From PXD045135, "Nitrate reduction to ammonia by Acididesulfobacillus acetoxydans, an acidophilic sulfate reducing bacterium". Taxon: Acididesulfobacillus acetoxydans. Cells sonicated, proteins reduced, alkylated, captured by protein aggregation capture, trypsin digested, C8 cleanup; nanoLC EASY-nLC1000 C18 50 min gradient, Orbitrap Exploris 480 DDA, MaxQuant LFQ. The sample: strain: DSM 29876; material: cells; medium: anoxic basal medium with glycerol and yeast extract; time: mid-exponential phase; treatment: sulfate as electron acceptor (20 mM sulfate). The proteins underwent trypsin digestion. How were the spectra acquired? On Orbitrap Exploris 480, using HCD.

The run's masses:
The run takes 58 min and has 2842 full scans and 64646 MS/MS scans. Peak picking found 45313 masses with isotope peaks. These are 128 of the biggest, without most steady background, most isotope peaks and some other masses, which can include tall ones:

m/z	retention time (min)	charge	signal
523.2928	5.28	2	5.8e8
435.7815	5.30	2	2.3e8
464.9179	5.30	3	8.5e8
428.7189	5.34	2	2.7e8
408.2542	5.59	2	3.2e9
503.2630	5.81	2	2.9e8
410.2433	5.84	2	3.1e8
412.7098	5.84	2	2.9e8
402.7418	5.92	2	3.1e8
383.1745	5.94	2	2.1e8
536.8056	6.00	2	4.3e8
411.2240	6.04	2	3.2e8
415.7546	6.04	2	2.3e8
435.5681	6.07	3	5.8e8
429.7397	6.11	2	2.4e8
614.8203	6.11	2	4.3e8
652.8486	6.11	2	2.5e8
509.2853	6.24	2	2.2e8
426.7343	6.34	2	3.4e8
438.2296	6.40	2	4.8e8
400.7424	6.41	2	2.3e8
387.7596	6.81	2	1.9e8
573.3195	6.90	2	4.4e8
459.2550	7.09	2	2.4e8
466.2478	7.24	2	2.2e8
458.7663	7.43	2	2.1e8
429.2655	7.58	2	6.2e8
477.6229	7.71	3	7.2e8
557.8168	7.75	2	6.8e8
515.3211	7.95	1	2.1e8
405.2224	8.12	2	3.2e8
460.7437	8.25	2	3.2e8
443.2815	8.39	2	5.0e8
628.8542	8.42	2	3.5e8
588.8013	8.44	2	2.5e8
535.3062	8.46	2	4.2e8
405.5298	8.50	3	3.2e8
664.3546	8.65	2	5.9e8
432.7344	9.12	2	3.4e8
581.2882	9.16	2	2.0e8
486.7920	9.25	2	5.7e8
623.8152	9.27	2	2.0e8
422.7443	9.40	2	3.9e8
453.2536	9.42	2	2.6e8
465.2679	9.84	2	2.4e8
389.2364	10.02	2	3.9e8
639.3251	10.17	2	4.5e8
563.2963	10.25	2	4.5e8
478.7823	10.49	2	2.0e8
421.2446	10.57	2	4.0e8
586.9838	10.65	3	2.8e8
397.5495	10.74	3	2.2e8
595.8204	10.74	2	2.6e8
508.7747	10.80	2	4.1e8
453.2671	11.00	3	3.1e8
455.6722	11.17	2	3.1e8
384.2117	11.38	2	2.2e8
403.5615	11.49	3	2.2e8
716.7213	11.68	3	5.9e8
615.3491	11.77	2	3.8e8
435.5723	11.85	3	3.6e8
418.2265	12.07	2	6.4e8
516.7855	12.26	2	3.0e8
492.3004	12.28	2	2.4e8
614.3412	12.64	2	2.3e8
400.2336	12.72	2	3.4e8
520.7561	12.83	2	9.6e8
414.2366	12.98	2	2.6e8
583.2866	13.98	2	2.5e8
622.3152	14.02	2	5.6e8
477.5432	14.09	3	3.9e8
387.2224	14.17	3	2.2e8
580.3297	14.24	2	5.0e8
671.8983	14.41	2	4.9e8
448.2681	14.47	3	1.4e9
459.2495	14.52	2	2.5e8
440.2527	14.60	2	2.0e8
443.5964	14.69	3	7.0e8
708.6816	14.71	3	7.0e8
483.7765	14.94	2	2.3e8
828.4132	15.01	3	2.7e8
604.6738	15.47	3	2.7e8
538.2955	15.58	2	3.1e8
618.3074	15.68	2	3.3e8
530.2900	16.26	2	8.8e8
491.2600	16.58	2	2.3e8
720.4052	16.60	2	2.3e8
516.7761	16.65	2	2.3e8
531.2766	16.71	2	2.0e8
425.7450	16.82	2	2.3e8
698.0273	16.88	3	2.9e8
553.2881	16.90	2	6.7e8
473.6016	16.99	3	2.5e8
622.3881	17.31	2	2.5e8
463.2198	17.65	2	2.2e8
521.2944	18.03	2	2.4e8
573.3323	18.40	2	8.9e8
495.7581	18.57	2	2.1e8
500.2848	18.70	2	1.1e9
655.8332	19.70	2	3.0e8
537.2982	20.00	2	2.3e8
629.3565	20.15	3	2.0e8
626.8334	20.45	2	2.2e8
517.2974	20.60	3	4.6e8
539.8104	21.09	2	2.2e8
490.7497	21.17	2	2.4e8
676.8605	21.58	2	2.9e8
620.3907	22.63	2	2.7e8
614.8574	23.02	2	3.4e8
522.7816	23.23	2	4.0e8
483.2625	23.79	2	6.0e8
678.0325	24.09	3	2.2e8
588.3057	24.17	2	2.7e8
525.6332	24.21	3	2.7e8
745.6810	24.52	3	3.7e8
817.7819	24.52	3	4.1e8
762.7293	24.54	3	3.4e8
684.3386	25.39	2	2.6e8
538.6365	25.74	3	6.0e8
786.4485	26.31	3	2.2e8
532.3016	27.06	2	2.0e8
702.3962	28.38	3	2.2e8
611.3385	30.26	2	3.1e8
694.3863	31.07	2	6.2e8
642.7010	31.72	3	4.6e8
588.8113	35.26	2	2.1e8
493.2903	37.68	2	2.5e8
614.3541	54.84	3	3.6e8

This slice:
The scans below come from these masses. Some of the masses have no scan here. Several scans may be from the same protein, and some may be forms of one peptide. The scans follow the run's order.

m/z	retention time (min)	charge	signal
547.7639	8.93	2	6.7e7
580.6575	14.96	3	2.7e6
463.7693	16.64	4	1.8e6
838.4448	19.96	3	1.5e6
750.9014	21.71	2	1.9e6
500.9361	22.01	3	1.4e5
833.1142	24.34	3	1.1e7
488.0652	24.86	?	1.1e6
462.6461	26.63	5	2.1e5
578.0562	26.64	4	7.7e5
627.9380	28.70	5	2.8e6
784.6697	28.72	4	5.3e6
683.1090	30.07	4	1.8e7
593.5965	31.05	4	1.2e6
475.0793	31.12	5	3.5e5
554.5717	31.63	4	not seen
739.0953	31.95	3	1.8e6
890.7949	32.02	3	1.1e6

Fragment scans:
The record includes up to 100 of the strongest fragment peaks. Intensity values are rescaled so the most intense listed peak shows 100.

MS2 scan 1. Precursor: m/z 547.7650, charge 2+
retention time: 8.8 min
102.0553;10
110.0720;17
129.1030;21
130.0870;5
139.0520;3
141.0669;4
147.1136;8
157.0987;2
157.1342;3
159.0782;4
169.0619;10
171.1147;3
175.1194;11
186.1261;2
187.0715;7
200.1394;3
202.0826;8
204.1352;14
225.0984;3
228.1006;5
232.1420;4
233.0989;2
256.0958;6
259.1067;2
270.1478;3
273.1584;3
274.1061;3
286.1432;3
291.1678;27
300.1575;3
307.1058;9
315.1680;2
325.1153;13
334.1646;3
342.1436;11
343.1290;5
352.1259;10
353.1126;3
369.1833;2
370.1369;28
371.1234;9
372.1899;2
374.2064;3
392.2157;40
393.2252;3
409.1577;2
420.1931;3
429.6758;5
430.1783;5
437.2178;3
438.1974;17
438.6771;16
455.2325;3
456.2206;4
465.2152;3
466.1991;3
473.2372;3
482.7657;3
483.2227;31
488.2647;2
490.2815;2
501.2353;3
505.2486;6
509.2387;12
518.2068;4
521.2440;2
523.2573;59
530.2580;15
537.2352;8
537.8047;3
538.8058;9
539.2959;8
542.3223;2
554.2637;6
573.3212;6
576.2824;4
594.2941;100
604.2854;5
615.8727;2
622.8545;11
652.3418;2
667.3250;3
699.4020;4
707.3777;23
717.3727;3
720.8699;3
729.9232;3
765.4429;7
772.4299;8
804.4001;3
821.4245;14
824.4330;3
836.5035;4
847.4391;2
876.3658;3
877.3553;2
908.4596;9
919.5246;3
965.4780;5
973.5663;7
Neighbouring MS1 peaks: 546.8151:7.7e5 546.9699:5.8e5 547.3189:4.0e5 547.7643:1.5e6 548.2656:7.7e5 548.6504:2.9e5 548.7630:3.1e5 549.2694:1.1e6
Peaks accounted for: 102.06 (a1), 129.10 (y1-H2O), 130.09 (y1-NH3), 147.11 (y1), 159.08 (a2), 169.06 (b2-H2O), 186.13 (y2-H2O), 187.07 (b2), 202.08 (SN internal), 204.14 (y2), 233.10 (MT internal), 256.10 (b3-H2O), 259.11 (GSN internal), 273.16 (y3-H2O), 274.11 (b3), 291.17 (y3), 315.17 (SNL internal), 370.14 (b4-H2O), 371.12 (b4-NH3), 372.19 (GSNL internal), 374.21 (y4-H2O), 392.22 (y4), 473.24 (a5), 483.22 (b5-H2O), 501.24 (b5), 505.25 (y5-H2O), 523.26 (y5), 554.26 (b6-H2O), 576.28 (y6-H2O), 594.29 (y6), 707.38 (y7), 804.40 (y8-NH3), 821.42 (y8), 908.46 (y9), 965.48 (y10)
Likeliest peptide: EGSNLAMTSGK - confident, 99%

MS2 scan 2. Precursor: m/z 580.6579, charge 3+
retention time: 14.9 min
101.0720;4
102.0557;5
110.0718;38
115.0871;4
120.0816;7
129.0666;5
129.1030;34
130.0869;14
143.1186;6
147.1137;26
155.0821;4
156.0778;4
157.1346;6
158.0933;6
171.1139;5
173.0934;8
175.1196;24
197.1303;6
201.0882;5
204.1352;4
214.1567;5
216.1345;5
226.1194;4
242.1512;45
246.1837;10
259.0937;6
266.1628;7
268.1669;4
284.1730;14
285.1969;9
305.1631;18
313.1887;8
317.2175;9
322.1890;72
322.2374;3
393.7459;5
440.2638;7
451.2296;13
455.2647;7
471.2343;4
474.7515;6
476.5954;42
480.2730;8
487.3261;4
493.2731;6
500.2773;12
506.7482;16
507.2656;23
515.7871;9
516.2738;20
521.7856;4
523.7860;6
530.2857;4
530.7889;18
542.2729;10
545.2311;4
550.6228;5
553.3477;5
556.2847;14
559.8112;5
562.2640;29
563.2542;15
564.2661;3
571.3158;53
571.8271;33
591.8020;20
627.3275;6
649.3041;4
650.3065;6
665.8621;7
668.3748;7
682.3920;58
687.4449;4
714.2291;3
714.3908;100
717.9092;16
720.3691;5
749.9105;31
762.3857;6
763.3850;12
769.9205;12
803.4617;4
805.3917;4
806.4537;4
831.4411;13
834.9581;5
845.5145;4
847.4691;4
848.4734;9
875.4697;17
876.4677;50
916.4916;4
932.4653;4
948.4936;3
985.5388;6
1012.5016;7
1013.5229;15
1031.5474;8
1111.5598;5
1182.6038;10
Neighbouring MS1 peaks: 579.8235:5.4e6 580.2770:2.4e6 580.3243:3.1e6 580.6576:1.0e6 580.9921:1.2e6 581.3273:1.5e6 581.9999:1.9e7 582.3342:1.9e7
Peaks accounted for: 101.07 (a2), 129.07 (b2), 129.10 (y1-H2O), 130.09 (y1-NH3), 147.11 (y1), 214.16 (a3), 242.15 (b3), 246.18 (y2), 313.19 (b4), 317.22 (y3), 487.33 (y5), 500.28 (y14 3+), 627.33 (b12 2+), 665.86 (y12 2+), 682.39 (y13-CH4SO 2+), 687.44 (y7), 714.39 (y13 2+), 717.91 (y14-CH4SO 2+), 749.91 (y14 2+), 806.45 (y15 2+), 834.96 (y16 2+)
Likeliest peptide: AGLAPQM[Oxidation]RPDTVAVAVK - confident, 99%
Looks chimeric with: ISKYDLPAPR (2+), giving 175.12 (y1), 440.26 (y4), 553.35 (y5), 668.37 (y6), 831.44 (y7), 985.54 (b9)

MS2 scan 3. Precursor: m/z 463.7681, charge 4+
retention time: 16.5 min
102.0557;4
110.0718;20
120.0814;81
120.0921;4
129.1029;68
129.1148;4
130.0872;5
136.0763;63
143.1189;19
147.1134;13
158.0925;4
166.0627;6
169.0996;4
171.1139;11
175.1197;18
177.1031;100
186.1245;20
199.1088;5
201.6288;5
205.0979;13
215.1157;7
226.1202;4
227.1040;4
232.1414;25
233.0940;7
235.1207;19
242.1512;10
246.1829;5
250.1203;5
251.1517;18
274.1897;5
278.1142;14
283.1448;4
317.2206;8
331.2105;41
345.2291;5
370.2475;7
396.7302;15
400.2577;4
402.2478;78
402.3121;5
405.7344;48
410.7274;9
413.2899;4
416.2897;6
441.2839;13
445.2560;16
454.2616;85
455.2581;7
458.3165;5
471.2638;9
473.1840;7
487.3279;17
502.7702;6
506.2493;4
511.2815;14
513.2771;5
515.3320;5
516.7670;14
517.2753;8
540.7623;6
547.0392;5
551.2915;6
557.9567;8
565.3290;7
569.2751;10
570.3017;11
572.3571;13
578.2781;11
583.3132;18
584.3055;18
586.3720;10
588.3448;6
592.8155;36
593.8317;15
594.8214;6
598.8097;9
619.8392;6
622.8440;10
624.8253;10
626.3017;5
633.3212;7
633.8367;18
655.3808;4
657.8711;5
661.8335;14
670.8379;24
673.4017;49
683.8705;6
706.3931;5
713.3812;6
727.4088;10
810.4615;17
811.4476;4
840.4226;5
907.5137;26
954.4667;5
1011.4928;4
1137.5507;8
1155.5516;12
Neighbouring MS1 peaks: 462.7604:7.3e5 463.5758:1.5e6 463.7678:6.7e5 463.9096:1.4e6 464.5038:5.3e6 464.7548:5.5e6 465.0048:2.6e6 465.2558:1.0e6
Against scan 2, the neutral mass is about 112.09 Da heavier. Recurring here: scan 2's y1, y2, y3 and y5.
Peaks accounted for: 129.10 (y1-H2O), 129.11 (immonium R), 130.09 (y1-NH3), 147.11 (y1), 246.18 (y2), 317.22 (y3), 370.25 (b4), 413.29 (a5), 416.29 (y4), 441.28 (b5), 471.26 (y13 3+), 487.33 (y5), 583.31 (b11 2+), 593.83 (y11 2+), 624.83 (b12-H2O 2+), 633.84 (b12 2+), 657.87 (y12 2+), 706.39 (y13 2+)
Likeliest peptide: KAGLAPQMRPDTVAVAVK - probable, 90%
Looks chimeric with: GFYNPHSQIAVR (3+), giving 175.12 (y1), 205.10 (b2), 274.19 (y2), 586.37 (y5), 673.40 (y6), 810.46 (y7), 907.51 (y8)

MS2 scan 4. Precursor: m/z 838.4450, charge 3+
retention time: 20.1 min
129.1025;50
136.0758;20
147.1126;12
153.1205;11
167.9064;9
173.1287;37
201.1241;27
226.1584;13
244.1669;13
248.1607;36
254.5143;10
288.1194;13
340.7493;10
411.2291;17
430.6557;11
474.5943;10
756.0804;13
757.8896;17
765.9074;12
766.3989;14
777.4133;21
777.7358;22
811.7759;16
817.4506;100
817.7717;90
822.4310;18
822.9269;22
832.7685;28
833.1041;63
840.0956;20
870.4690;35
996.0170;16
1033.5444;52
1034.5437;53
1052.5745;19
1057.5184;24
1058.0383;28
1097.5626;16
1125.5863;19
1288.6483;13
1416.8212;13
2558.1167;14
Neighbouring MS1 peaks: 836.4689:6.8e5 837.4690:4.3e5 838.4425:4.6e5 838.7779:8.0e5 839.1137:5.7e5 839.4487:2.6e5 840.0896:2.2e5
Peaks accounted for: 129.10 (y1-H2O), 136.08 (immonium Y), 147.11 (y1), 173.13 (a2), 201.12 (b2), 248.16 (y2), 411.23 (y3), 765.91 (b14 2+), 822.43 (y15 2+), 822.93 (y15 2+ iso1), 832.77 (precursor-NH3 3+), 833.10 (precursor-NH3 3+ iso1), 870.47 (b8), 1033.54 (b9), 1034.54 (b9 iso1), 1097.56 (y10), 1288.65 (b12)
Likeliest peptide: TVVIERGDYPGTKNVM[Oxidation]GGVLYTK - probable, 90%

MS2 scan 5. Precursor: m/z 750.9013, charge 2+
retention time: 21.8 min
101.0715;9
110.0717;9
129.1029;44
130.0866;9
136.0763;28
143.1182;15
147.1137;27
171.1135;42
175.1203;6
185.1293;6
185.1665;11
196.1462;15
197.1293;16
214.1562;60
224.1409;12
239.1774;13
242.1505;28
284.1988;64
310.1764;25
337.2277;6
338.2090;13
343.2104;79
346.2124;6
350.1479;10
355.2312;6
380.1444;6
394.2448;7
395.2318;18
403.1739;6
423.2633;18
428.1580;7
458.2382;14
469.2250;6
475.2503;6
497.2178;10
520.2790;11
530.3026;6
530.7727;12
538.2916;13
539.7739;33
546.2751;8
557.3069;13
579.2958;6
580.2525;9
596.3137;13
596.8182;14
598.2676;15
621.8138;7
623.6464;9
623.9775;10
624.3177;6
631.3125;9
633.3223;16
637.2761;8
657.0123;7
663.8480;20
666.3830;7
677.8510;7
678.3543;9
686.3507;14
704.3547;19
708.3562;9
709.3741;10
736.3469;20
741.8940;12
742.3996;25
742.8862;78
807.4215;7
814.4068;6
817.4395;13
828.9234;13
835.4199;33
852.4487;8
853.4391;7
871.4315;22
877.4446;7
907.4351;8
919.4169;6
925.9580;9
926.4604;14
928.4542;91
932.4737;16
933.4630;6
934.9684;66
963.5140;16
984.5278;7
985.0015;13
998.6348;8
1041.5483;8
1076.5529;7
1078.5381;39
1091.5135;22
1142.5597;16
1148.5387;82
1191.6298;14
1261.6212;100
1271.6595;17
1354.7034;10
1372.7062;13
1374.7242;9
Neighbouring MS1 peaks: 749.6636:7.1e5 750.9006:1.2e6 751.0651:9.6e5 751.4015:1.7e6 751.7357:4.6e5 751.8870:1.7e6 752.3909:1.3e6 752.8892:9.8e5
Peaks accounted for: 129.10 (y1-H2O), 130.09 (y1-NH3), 136.08 (immonium Y), 147.11 (y1), 310.18 (y2), 403.17 (b3), 423.26 (y3), 520.28 (y4-H2O), 530.77 (b9-H2O 2+), 538.29 (y4), 539.77 (b9 2+), 596.31 (b10 2+), 596.82 (b10 2+ iso1), 637.28 (b5), 666.38 (y5), 677.85 (b11 2+), 678.35 (b11 2+ iso1), 708.36 (a6), 736.35 (b6), 741.89 (precursor-H2O 2+), 742.40 (precursor-NH3 2+), 807.42 (a7), 835.42 (b7), 963.51 (b8), 1078.54 (b9), 1191.63 (b10), 1354.70 (b11)
Likeliest peptide: MRDSFVVKDLYK - confident, 99%
Looks chimeric with: QILGYGGQEVDPAR (2+), giving 175.12 (y1), 242.15 (b2), 343.21 (y3), 458.24 (y4), 557.31 (y5), 686.35 (y6), 814.41 (y7), 871.43 (y8), 928.45 (y9), 1091.51 (y10), 1148.54 (y11), 1261.62 (y12)

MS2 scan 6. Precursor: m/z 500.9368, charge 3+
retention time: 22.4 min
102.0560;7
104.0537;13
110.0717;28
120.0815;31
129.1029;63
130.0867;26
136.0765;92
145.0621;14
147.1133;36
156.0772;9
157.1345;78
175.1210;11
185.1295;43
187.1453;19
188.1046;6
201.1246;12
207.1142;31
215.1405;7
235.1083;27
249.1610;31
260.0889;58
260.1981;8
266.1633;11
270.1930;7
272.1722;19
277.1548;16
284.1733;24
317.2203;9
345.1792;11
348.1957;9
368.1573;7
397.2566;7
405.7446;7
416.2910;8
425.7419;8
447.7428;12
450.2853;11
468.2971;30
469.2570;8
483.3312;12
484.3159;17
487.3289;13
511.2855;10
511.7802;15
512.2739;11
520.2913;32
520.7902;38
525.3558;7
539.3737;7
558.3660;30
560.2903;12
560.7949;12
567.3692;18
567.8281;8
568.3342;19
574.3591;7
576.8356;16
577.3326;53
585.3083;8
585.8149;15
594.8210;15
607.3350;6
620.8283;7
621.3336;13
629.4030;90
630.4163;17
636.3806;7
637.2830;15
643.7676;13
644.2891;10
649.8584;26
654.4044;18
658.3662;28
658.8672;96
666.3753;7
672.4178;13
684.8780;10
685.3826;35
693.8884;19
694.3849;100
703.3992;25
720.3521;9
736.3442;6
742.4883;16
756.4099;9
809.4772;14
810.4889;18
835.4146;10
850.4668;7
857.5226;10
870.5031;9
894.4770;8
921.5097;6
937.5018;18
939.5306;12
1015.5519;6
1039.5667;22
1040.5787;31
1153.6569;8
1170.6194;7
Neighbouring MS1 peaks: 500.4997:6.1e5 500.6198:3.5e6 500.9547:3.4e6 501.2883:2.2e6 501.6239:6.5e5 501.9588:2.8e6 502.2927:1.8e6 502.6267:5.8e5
The same neutral mass as scan 5, at another charge. Shared peaks include scan 5's b5, b6, b7, y1 and y5.
Peaks accounted for: 104.05 (immonium M), 120.08 (immonium F), 129.10 (y1-H2O), 130.09 (y1-NH3), 136.08 (immonium Y), 147.11 (y1), 607.34 (y10 2+), 637.28 (b5), 666.38 (y5), 685.38 (y11 2+), 736.34 (b6), 835.41 (b7)
Likeliest peptide: MRDSFVVKDLYK - probable, 90%
Looks chimeric with: IAYLTEHFKLHK (3+), giving 185.13 (b2), 284.17 (y2), 348.20 (b3), 397.26 (y3), 525.36 (y4), 672.42 (y5), 809.48 (y6), 1039.57 (y8)

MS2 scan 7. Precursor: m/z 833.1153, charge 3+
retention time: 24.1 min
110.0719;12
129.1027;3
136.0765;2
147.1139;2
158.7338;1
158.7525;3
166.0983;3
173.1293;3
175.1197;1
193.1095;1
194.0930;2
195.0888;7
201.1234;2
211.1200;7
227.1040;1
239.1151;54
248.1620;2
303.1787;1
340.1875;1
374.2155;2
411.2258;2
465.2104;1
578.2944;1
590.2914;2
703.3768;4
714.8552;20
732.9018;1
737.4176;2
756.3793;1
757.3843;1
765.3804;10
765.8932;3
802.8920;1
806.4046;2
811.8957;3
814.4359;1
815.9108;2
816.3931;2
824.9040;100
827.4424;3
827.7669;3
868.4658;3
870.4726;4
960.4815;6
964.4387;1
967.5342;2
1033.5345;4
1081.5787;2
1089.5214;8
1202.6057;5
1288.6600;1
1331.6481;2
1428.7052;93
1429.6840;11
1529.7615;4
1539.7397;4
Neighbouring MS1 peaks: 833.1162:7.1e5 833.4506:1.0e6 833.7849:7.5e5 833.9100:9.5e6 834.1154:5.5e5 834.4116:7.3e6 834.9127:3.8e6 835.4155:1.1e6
Relative to scan 4, this peptide measures about 15.99 Da lighter. Shared peaks include that scan's b2, b8, b9, b12, y1, y2 and y3. Shifted by that mass, divided by the ion's charge: that scan's y10 to 1081.58, y15 2+ to 814.44.
Peaks accounted for: 129.10 (y1-H2O), 136.08 (immonium Y), 147.11 (y1), 173.13 (a2), 201.12 (b2), 248.16 (y2), 411.23 (y3), 732.90 (y14 2+), 737.42 (y7), 757.38 (b14-NH3 2+), 814.44 (y15 2+), 827.44 (precursor-NH3 3+), 868.47 (y8), 870.47 (b8), 967.53 (y9), 1033.53 (b9), 1081.58 (y10), 1288.66 (b12)
Likeliest peptide: TVVIERGDYPGTKNVMGGVLYTK - probable, 90%
Looks chimeric with: HTPEIEQELSEAAGR (2+), giving 175.12 (y1), 239.12 (b2), 303.18 (y3), 374.22 (y4), 465.21 (b4), 578.29 (b5), 590.29 (y6), 703.38 (y7), 960.48 (y9), 964.44 (b8), 1089.52 (y10), 1202.61 (y11), 1331.65 (y12), 1428.71 (y13), 1529.76 (y14)

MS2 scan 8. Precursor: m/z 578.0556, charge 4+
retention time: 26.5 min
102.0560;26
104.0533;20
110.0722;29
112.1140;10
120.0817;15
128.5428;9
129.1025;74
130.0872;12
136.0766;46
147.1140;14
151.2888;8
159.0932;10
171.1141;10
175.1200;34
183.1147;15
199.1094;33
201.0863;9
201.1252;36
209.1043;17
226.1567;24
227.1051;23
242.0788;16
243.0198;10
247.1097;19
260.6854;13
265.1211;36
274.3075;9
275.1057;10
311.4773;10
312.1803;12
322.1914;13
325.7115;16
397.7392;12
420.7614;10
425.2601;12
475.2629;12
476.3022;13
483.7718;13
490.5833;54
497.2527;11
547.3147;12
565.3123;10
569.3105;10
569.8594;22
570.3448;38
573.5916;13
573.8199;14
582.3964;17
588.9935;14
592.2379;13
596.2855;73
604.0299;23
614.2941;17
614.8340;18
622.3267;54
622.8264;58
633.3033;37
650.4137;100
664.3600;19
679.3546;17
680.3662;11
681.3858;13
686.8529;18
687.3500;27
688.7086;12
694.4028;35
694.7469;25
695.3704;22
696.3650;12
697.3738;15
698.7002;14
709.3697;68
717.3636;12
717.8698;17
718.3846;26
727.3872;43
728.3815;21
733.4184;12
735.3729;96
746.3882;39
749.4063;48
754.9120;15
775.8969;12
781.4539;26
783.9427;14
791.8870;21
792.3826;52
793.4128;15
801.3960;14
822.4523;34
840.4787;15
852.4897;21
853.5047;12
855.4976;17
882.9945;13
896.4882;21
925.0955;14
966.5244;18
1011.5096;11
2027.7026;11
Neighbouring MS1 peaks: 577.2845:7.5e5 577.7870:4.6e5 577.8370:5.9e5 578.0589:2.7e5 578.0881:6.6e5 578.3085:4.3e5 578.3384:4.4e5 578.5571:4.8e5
Peaks accounted for: 102.06 (a1), 104.05 (immonium M), 110.07 (immonium H), 136.08 (immonium Y), 175.12 (y1), 265.12 (a2), 275.11 (b2-H2O), 312.18 (y2), 322.19 (LAH internal), 325.71 (y5 2+), 425.26 (y3), 475.26 (y8-NH3 2+), 476.30 (PKLH internal), 483.77 (y8 2+), 490.58 (y13 3+), 565.31 (y9 2+), 596.29 (b5-H2O), 614.29 (b5), 622.33 (y11 2+), 622.83 (y11 2+ iso1), 650.41 (y5), 686.85 (y12 2+), 687.35 (y12 2+ iso1), 709.37 (b6-H2O), 727.39 (b6), 735.37 (y13 2+), 781.45 (y6), 822.45 (b7-H2O), 840.48 (b7), 852.49 (y7), 966.52 (y8)
Likeliest peptide: EYLAHLIPEGGYNAMPKLHR - confident, 99%

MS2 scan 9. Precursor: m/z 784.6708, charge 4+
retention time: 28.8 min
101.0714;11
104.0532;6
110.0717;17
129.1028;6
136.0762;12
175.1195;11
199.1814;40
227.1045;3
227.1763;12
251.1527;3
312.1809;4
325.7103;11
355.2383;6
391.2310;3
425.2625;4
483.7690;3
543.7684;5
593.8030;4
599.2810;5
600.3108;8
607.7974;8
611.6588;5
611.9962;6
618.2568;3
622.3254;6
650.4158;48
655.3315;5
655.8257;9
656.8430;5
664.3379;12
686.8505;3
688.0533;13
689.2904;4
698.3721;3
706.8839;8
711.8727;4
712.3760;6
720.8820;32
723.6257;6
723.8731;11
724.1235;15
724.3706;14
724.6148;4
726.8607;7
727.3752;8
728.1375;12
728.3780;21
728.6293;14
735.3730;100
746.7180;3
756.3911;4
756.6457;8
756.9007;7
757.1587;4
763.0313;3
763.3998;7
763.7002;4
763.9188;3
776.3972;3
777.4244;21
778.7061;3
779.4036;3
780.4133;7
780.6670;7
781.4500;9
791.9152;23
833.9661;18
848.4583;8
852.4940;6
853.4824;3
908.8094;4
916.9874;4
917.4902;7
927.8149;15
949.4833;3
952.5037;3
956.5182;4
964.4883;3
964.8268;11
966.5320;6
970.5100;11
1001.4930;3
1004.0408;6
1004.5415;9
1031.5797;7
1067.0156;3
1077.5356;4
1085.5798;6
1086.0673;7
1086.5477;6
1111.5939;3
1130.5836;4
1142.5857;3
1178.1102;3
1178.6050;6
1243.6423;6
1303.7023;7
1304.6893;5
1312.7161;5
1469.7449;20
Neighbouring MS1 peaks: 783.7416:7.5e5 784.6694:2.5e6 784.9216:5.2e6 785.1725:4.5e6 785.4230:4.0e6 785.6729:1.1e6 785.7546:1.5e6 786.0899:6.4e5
Against scan 8, this peptide measures about 826.46 Da heavier. Recurring here: that scan's y5 2+, y6, y7, y8, y8 2+, y11 2+, y12 2+ and y13 2+.
Peaks accounted for: 101.07 (immonium Q), 104.05 (immonium M), 110.07 (immonium H), 136.08 (immonium Y), 175.12 (y1), 199.18 (a2), 227.10 (PE internal), 227.18 (b2), 251.15 (HL internal), 312.18 (y2), 325.71 (y5 2+), 355.24 (b3), 391.23 (y6 2+), 425.26 (y3), 483.77 (y8 2+), 593.80 (y10 2+), 611.66 (y16 3+), 612.00 (y16 3+ iso1), 618.26 (PEGGYN internal), 622.33 (y11 2+), 650.42 (y5), 686.85 (y12 2+), 711.87 (b13-H2O 2+), 712.38 (b13-NH3 2+), 720.88 (b13 2+), 726.86 (y13-NH3 2+), 727.38 (y19 3+), 735.37 (y13 2+), 777.42 (b14 2+), 780.41 (precursor-NH3 4+), 780.67 (precursor-NH3 4+ iso1), 781.45 (y6), 791.92 (y14 2+), 833.97 (b15 2+), 848.46 (y15 2+), 852.49 (y7), 908.81 (y24 3+), 916.99 (y16 2+), 917.49 (y16 2+ iso1), 927.81 (y25 3+), 952.50 (y17 2+), 956.52 (b9), 966.53 (y8), 970.51 (y26 3+), 1004.04 (b19 2+), 1004.54 (b19 2+ iso1), 1085.58 (b20 2+), 1142.59 (b21 2+), 1178.11 (b22 2+), 1178.61 (b22 2+ iso1), 1243.64 (y11), 1303.70 (b12), 1469.74 (y13)
Likeliest peptide: LIQGGETKEYLAHLIPEGGYNAMPKLHR - confident, 99%

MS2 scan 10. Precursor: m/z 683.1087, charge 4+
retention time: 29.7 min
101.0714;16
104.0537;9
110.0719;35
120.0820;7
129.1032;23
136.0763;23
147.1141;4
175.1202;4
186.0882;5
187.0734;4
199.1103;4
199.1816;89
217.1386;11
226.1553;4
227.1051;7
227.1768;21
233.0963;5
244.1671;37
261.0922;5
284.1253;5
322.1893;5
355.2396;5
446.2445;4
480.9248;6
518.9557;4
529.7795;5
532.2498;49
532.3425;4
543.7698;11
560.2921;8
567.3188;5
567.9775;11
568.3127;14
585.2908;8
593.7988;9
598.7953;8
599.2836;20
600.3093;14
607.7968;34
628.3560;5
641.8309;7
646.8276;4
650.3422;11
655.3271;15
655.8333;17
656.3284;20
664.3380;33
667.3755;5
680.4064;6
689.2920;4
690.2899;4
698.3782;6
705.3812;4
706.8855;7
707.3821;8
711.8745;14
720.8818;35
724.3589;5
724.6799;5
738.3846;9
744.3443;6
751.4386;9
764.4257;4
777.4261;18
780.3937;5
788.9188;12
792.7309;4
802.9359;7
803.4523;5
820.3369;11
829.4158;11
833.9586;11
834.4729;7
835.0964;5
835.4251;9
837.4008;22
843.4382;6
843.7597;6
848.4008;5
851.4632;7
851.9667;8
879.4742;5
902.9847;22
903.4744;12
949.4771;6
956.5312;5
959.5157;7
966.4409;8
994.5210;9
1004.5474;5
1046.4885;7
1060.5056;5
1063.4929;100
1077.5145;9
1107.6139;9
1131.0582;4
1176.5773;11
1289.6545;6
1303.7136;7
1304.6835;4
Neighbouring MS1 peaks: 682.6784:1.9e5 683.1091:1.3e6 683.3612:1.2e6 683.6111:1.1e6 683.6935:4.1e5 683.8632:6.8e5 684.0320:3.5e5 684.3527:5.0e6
Against scan 9, the neutral mass is about 406.25 Da lighter. The peaks in common include scan 9's b2, b3, b12, b13 2+, b14 2+ and b15 2+. Shifted by that mass: that scan's y5 to 244.17 (y2 here), y7 to 446.24 (y4 here), y8 to 560.29 (y5 here), y11 to 837.40 (y8 here), y13 to 1063.49 (y10 here).
Peaks accounted for: 101.07 (immonium Q), 104.05 (immonium M), 110.07 (immonium H), 129.10 (y1-H2O), 136.08 (immonium Y), 147.11 (y1), 186.09 (QG internal), 187.07 (GE internal), 199.11 (PE-CO internal), 199.18 (a2), 226.16 (y2-H2O), 227.11 (PE internal), 227.18 (b2), 244.17 (y2), 284.13 (PEG internal), 322.19 (LAH internal), 355.24 (b3), 446.24 (y4), 480.92 (b13 3+), 532.25 (y10 2+), 560.29 (y5), 711.87 (b13-H2O 2+), 720.88 (b13 2+), 777.43 (b14 2+), 829.42 (b23 3+), 833.96 (b15 2+), 835.10 (y23 3+), 835.43 (y23 3+ iso1), 837.40 (y8), 966.44 (y9), 1063.49 (y10), 1131.06 (y20 2+), 1176.58 (y11), 1289.65 (y12), 1303.71 (b12)
Likeliest peptide: LIQGGETKEYLAHLIPEGGYNAMPK - confident, 99%

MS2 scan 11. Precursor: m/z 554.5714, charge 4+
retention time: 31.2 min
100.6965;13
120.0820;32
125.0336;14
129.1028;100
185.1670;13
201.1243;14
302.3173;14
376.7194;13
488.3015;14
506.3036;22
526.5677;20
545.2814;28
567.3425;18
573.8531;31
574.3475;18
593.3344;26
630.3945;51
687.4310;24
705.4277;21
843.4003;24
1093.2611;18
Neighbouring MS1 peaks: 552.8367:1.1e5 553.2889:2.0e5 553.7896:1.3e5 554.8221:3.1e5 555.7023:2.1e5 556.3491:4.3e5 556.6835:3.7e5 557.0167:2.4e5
Peaks accounted for: 129.10 (y1-H2O), 506.30 (y4), 573.85 (y10 2+), 630.39 (y11 2+), 705.43 (y6), 843.40 (b7)
Likeliest peptide: TKWTPNDLLEALKAKPYVK - probable, 90%

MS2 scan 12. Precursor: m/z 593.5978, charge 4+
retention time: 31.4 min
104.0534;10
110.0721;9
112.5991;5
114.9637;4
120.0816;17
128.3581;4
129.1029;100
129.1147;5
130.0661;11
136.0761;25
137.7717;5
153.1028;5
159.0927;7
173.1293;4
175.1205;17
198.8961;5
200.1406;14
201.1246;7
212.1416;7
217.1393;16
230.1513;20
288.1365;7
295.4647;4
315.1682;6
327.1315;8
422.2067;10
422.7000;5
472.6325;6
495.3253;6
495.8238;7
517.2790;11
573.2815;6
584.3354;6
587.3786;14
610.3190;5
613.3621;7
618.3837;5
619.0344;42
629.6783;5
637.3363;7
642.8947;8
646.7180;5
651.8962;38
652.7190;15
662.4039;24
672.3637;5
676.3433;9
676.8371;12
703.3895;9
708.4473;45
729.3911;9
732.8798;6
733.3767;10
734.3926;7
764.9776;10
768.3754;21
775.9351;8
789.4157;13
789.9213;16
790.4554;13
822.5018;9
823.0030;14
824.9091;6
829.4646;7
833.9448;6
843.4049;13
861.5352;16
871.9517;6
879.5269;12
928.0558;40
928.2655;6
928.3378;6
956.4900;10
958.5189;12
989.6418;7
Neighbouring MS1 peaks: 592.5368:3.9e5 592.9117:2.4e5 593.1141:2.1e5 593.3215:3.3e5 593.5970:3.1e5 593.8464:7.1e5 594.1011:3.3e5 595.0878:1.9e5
Compared with scan 11, this peptide measures about 156.11 Da heavier. Recurring here: scan 11's b7. Moved by the same mass, divided by the ion's charge: that scan's y4 to 662.40 (y5 here), y6 to 861.54 (y7 here), y10 2+ to 651.90 (y11 2+ here), y11 2+ to 708.45 (y12 2+ here).
Peaks accounted for: 129.11 (immonium R), 136.08 (immonium Y), 159.09 (immonium W), 175.12 (y1), 200.14 (KA internal), 212.14 (b2-H2O), 230.15 (b2), 288.14 (WT internal), 327.13 (PND internal), 422.21 (b7 2+), 472.63 (y12 3+), 495.33 (y8 2+), 495.82 (y8 2+ iso1), 517.28 (b4), 587.38 (y10 2+), 619.03 (y16 3+), 642.89 (y11-H2O 2+), 651.90 (y11 2+), 652.72 (y17 3+), 662.40 (y5), 708.45 (y12 2+), 764.98 (y13 2+), 822.50 (y14 2+), 823.00 (y14 2+ iso1), 843.40 (b7), 861.54 (y7), 879.53 (y15 2+), 928.06 (y16 2+), 956.49 (b8), 989.64 (y8)
Likeliest peptide: TKWTPNDLLEALKAKPYVKR - confident, 99%

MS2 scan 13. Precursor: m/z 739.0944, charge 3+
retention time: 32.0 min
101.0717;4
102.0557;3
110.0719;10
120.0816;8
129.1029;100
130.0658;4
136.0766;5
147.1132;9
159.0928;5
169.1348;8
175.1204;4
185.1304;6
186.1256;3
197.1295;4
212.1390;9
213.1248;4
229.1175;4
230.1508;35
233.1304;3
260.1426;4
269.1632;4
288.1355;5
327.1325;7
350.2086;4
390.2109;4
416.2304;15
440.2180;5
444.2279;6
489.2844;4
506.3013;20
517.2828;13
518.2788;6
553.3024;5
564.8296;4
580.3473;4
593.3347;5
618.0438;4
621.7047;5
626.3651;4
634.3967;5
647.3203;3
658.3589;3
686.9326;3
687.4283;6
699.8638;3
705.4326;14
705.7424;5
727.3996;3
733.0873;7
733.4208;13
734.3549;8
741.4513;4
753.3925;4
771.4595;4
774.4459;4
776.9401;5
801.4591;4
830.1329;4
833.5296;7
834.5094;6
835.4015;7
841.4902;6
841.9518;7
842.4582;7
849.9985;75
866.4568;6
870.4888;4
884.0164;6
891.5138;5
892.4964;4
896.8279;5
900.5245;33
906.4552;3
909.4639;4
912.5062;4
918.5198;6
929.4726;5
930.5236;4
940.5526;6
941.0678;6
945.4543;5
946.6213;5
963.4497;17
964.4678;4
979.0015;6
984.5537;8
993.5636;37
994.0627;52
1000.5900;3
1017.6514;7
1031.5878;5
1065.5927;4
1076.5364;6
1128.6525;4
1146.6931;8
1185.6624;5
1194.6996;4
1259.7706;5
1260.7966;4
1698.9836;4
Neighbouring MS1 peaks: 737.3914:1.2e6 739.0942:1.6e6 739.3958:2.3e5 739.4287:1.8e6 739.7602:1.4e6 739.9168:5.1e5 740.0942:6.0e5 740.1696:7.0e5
Against scan 12, this peptide measures about 156.10 Da lighter. The peaks in common include that scan's b2 and b4. Moved by the same mass, divided by the ion's charge: that scan's y5 to 506.30 (y4 here), y7 to 705.43 (y6 here), y8 to 833.53 (y7 here), y13 2+ to 686.93 (y12 2+ here), y15 2+ to 801.46 (y14 2+ here).
Peaks accounted for: 102.06 (immonium E), 129.10 (y1-H2O), 136.08 (immonium Y), 147.11 (y1), 159.09 (immonium W), 185.13 (AL internal), 212.14 (b2-H2O), 213.12 (b2-NH3), 229.12 (DL internal), 230.15 (b2), 260.14 (WT-CO internal), 288.14 (WT internal), 327.13 (PND internal), 416.23 (b3), 440.22 (PNDL internal), 489.28 (a4), 506.30 (y4), 517.28 (b4), 553.30 (PNDLL internal), 634.40 (y5), 686.93 (y12 2+), 705.43 (y6), 733.09 (precursor-H2O 3+), 733.42 (precursor-NH3 3+), 801.46 (y14 2+), 833.53 (y7), 841.49 (y15-NH3 2+), 850.00 (y15 2+), 891.51 (y16-H2O 2+), 900.52 (y16 2+), 946.62 (y8), 984.55 (y17-H2O 2+), 993.56 (y17 2+), 994.06 (y17 2+ iso1), 1017.65 (y9), 1146.69 (y10), 1259.77 (y11), 1698.98 (y15)
Likeliest peptide: TKWTPNDLLEALKAKPYVK - confident, 99%
Looks chimeric with: RPIGSFIFLGPTGVGKTELAR (3+), giving 175.12 (y1), 771.46 (b7), 774.45 (y7), 918.52 (b8), 1031.59 (y10), 1185.66 (y12)

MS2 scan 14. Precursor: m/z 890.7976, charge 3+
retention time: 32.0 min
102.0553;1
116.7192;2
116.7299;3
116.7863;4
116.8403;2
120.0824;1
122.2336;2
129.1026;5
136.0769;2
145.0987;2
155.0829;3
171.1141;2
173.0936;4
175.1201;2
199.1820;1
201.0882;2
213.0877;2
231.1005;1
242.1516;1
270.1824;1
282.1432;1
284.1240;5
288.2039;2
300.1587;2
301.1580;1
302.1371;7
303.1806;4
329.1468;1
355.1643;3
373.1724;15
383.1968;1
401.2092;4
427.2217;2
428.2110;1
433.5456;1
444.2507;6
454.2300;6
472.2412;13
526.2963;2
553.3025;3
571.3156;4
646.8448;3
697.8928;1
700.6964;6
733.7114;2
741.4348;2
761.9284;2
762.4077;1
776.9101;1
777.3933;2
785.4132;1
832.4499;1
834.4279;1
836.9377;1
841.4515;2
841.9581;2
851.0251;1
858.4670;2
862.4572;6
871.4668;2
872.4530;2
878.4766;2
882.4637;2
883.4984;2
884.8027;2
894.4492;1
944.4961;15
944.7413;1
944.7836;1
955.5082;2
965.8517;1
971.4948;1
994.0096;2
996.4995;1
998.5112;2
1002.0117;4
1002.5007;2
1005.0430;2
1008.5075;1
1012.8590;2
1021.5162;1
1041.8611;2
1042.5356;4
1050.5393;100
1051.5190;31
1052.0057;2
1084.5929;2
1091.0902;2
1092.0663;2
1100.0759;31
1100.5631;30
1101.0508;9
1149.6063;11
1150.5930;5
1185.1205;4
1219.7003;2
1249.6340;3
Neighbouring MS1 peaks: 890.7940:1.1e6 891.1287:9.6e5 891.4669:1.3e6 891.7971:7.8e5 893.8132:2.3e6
Peaks accounted for: 102.06 (immonium E), 120.08 (immonium F), 145.10 (a2), 155.08 (b2-H2O), 171.11 (AV internal), 173.09 (b2), 175.12 (y1), 201.09 (EA internal), 213.09 (PD internal), 231.10 (TE internal), 270.18 (AVV internal), 284.12 (b3-H2O), 300.16 (EAV internal), 302.14 (b3), 303.18 (y2), 355.16 (b4-H2O), 373.17 (b4), 401.21 (TEAV internal), 444.25 (a5), 454.23 (b5-H2O), 472.24 (b5), 553.30 (b6-H2O), 571.32 (b6), 697.89 (y12 2+), 741.43 (y6), 761.93 (y13 2+), 862.46 (y14-NH3 2+), 884.80 (precursor-H2O 3+), 944.50 (y15 2+), 1002.01 (y16 2+), 1050.54 (y17 2+), 1100.08 (y18 2+), 1149.61 (y19 2+), 1185.12 (y20 2+), 1219.70 (y10-NH3), 1249.63 (y21 2+)
Likeliest peptide: ATEAVVPDFW[Dioxidation]QSAPLERPVIEQR - probable, 85%; or anything else - unlikely, 15%

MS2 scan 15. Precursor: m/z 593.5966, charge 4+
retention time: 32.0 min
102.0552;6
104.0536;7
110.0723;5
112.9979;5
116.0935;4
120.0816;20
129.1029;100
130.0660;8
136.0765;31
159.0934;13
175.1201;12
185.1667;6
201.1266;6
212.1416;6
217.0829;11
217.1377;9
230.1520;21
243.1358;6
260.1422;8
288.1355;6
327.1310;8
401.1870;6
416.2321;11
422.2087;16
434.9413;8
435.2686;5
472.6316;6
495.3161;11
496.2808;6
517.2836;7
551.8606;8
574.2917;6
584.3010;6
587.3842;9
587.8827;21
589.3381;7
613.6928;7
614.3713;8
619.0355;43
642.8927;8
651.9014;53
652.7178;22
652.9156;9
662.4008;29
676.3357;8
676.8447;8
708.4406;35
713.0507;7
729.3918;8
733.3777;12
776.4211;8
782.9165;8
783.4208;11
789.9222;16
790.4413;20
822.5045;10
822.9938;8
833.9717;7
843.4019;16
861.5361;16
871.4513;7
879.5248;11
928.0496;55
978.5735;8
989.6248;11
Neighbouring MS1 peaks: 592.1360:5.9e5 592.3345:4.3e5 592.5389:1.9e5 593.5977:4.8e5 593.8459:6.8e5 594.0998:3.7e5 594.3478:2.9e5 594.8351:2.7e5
Same precursor as scan 12. The peaks in common include that scan's y11 2+, y12 2+, y12 3+, y14 2+, y15 2+, y16 2+, y16 3+ and y17 3+.
Peaks accounted for: 102.06 (immonium E), 136.08 (immonium Y), 159.09 (immonium W), 175.12 (y1), 212.14 (b2-H2O), 230.15 (b2), 243.14 (LE internal), 260.14 (WT-CO internal), 288.14 (WT internal), 327.13 (PND internal), 416.23 (b3), 422.21 (b7 2+), 434.94 (y11 3+), 472.63 (y12 3+), 495.32 (y8 2+), 517.28 (b4), 551.86 (y9 2+), 587.38 (y10 2+), 589.34 (precursor-NH3 4+), 619.04 (y16 3+), 642.89 (y11-H2O 2+), 651.90 (y11 2+), 652.72 (y17 3+), 662.40 (y5), 708.44 (y12 2+), 782.92 (b14-NH3 2+), 783.42 (b14-NH3 2+ iso1), 822.50 (y14 2+), 843.40 (b7), 861.54 (y7), 879.52 (y15 2+), 928.05 (y16 2+), 978.57 (y17 2+), 989.62 (y8)
Likeliest peptide: TKWTPNDLLEALKAKPYVKR - confident, 99%

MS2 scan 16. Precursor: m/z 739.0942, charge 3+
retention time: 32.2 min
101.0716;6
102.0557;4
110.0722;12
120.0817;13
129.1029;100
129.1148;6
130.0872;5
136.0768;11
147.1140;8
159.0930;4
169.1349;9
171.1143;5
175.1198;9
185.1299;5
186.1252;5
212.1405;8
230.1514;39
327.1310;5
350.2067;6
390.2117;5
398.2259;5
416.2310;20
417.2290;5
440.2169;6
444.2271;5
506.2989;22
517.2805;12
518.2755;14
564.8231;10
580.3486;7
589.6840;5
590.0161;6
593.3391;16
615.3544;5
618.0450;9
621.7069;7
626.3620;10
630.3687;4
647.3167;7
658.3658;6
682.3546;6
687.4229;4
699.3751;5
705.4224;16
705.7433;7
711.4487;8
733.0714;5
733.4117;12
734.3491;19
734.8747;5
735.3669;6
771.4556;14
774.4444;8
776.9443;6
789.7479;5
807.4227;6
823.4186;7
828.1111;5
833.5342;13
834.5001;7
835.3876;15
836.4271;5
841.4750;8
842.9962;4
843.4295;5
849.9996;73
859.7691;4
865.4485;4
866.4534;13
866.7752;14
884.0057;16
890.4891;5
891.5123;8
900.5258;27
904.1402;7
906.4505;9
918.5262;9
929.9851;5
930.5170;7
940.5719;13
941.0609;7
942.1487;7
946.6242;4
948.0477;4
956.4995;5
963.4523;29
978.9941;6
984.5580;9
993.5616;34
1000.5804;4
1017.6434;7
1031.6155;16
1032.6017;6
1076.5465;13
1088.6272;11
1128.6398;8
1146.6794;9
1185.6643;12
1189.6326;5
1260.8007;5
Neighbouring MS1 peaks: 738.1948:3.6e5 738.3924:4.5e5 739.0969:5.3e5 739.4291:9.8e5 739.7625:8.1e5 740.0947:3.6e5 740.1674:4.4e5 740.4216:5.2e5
Same precursor as scan 13 and at about the same time. The peaks in common include that scan's y6, y7, y8, y9, y10, y15 2+, y16 2+ and y17 2+.
Peaks accounted for: 102.06 (immonium E), 129.10 (y1-H2O), 130.09 (y1-NH3), 136.08 (immonium Y), 147.11 (y1), 159.09 (immonium W), 212.14 (b2-H2O), 230.15 (b2), 327.13 (PND internal), 398.23 (b3-H2O), 416.23 (b3), 440.22 (PNDL internal), 506.30 (y4), 517.28 (b4), 705.42 (y6), 733.41 (precursor-NH3 3+), 833.53 (y7), 841.48 (y15-NH3 2+), 850.00 (y15 2+), 891.51 (y16-H2O 2+), 900.53 (y16 2+), 946.62 (y8), 956.50 (b8), 984.56 (y17-H2O 2+), 993.56 (y17 2+), 1017.64 (y9), 1146.68 (y10)
Likeliest peptide: TKWTPNDLLEALKAKPYVK - confident, 99%
Looks chimeric with: PVTLVKERFPSKVGEVILGATSEQGGTR (4+), giving 175.12 (y1), 390.21 (y4), 518.28 (y5), 647.32 (y6), 734.35 (y7), 963.45 (y10), 1076.55 (y11), 1189.63 (y12)

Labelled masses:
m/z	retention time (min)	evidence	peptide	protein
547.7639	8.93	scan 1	EGSNLAMTSGK	Protein FixC (A0A8S0VXG4)
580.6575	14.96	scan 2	AGLAPQM[Oxidation]RPDTVAVAVK	Protein FixC (A0A8S0VXG4)
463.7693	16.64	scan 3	KAGLAPQMRPDTVAVAVK	Protein FixC (A0A8S0VXG4)
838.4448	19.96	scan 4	TVVIERGDYPGTKNVM[Oxidation]GGVLYTK	Protein FixC (A0A8S0VXG4)
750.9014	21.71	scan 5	MRDSFVVKDLYK	Protein FixC (A0A8S0VXG4)
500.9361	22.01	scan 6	MRDSFVVKDLYK	Protein FixC (A0A8S0VXG4)
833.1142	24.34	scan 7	TVVIERGDYPGTKNVMGGVLYTK	Protein FixC (A0A8S0VXG4)
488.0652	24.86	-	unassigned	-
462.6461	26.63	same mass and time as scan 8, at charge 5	EYLAHLIPEGGYNAMPKLHR	Protein FixC (A0A8S0VXG4)
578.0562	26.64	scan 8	EYLAHLIPEGGYNAMPKLHR	Protein FixC (A0A8S0VXG4)
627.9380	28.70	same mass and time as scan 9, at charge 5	LIQGGETKEYLAHLIPEGGYNAMPKLHR	Protein FixC (A0A8S0VXG4)
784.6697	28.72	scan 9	LIQGGETKEYLAHLIPEGGYNAMPKLHR	Protein FixC (A0A8S0VXG4)
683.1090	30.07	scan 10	LIQGGETKEYLAHLIPEGGYNAMPK	Protein FixC (A0A8S0VXG4)
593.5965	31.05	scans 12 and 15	TKWTPNDLLEALKAKPYVKR	Protein FixC (A0A8S0VXG4)
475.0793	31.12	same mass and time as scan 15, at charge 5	TKWTPNDLLEALKAKPYVKR	Protein FixC (A0A8S0VXG4)
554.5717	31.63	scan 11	TKWTPNDLLEALKAKPYVK	Protein FixC (A0A8S0VXG4)
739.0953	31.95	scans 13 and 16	TKWTPNDLLEALKAKPYVK	Protein FixC (A0A8S0VXG4)
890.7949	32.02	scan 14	ATEAVVPDFW[Dioxidation]QSAPLERPVIEQR	Protein FixC (A0A8S0VXG4)

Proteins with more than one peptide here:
- Scans 1, 2, 3, 4, 5, 6, 7, 8, 9, 10, 11, 12, 13, 14, 15 and 16: 11 peptides of Protein FixC (DEACI_2543, A0A8S0VXG4). These scans cover residues 29-74, 169-186, 247-294, 313-323 and 350-361 of its 431 residues.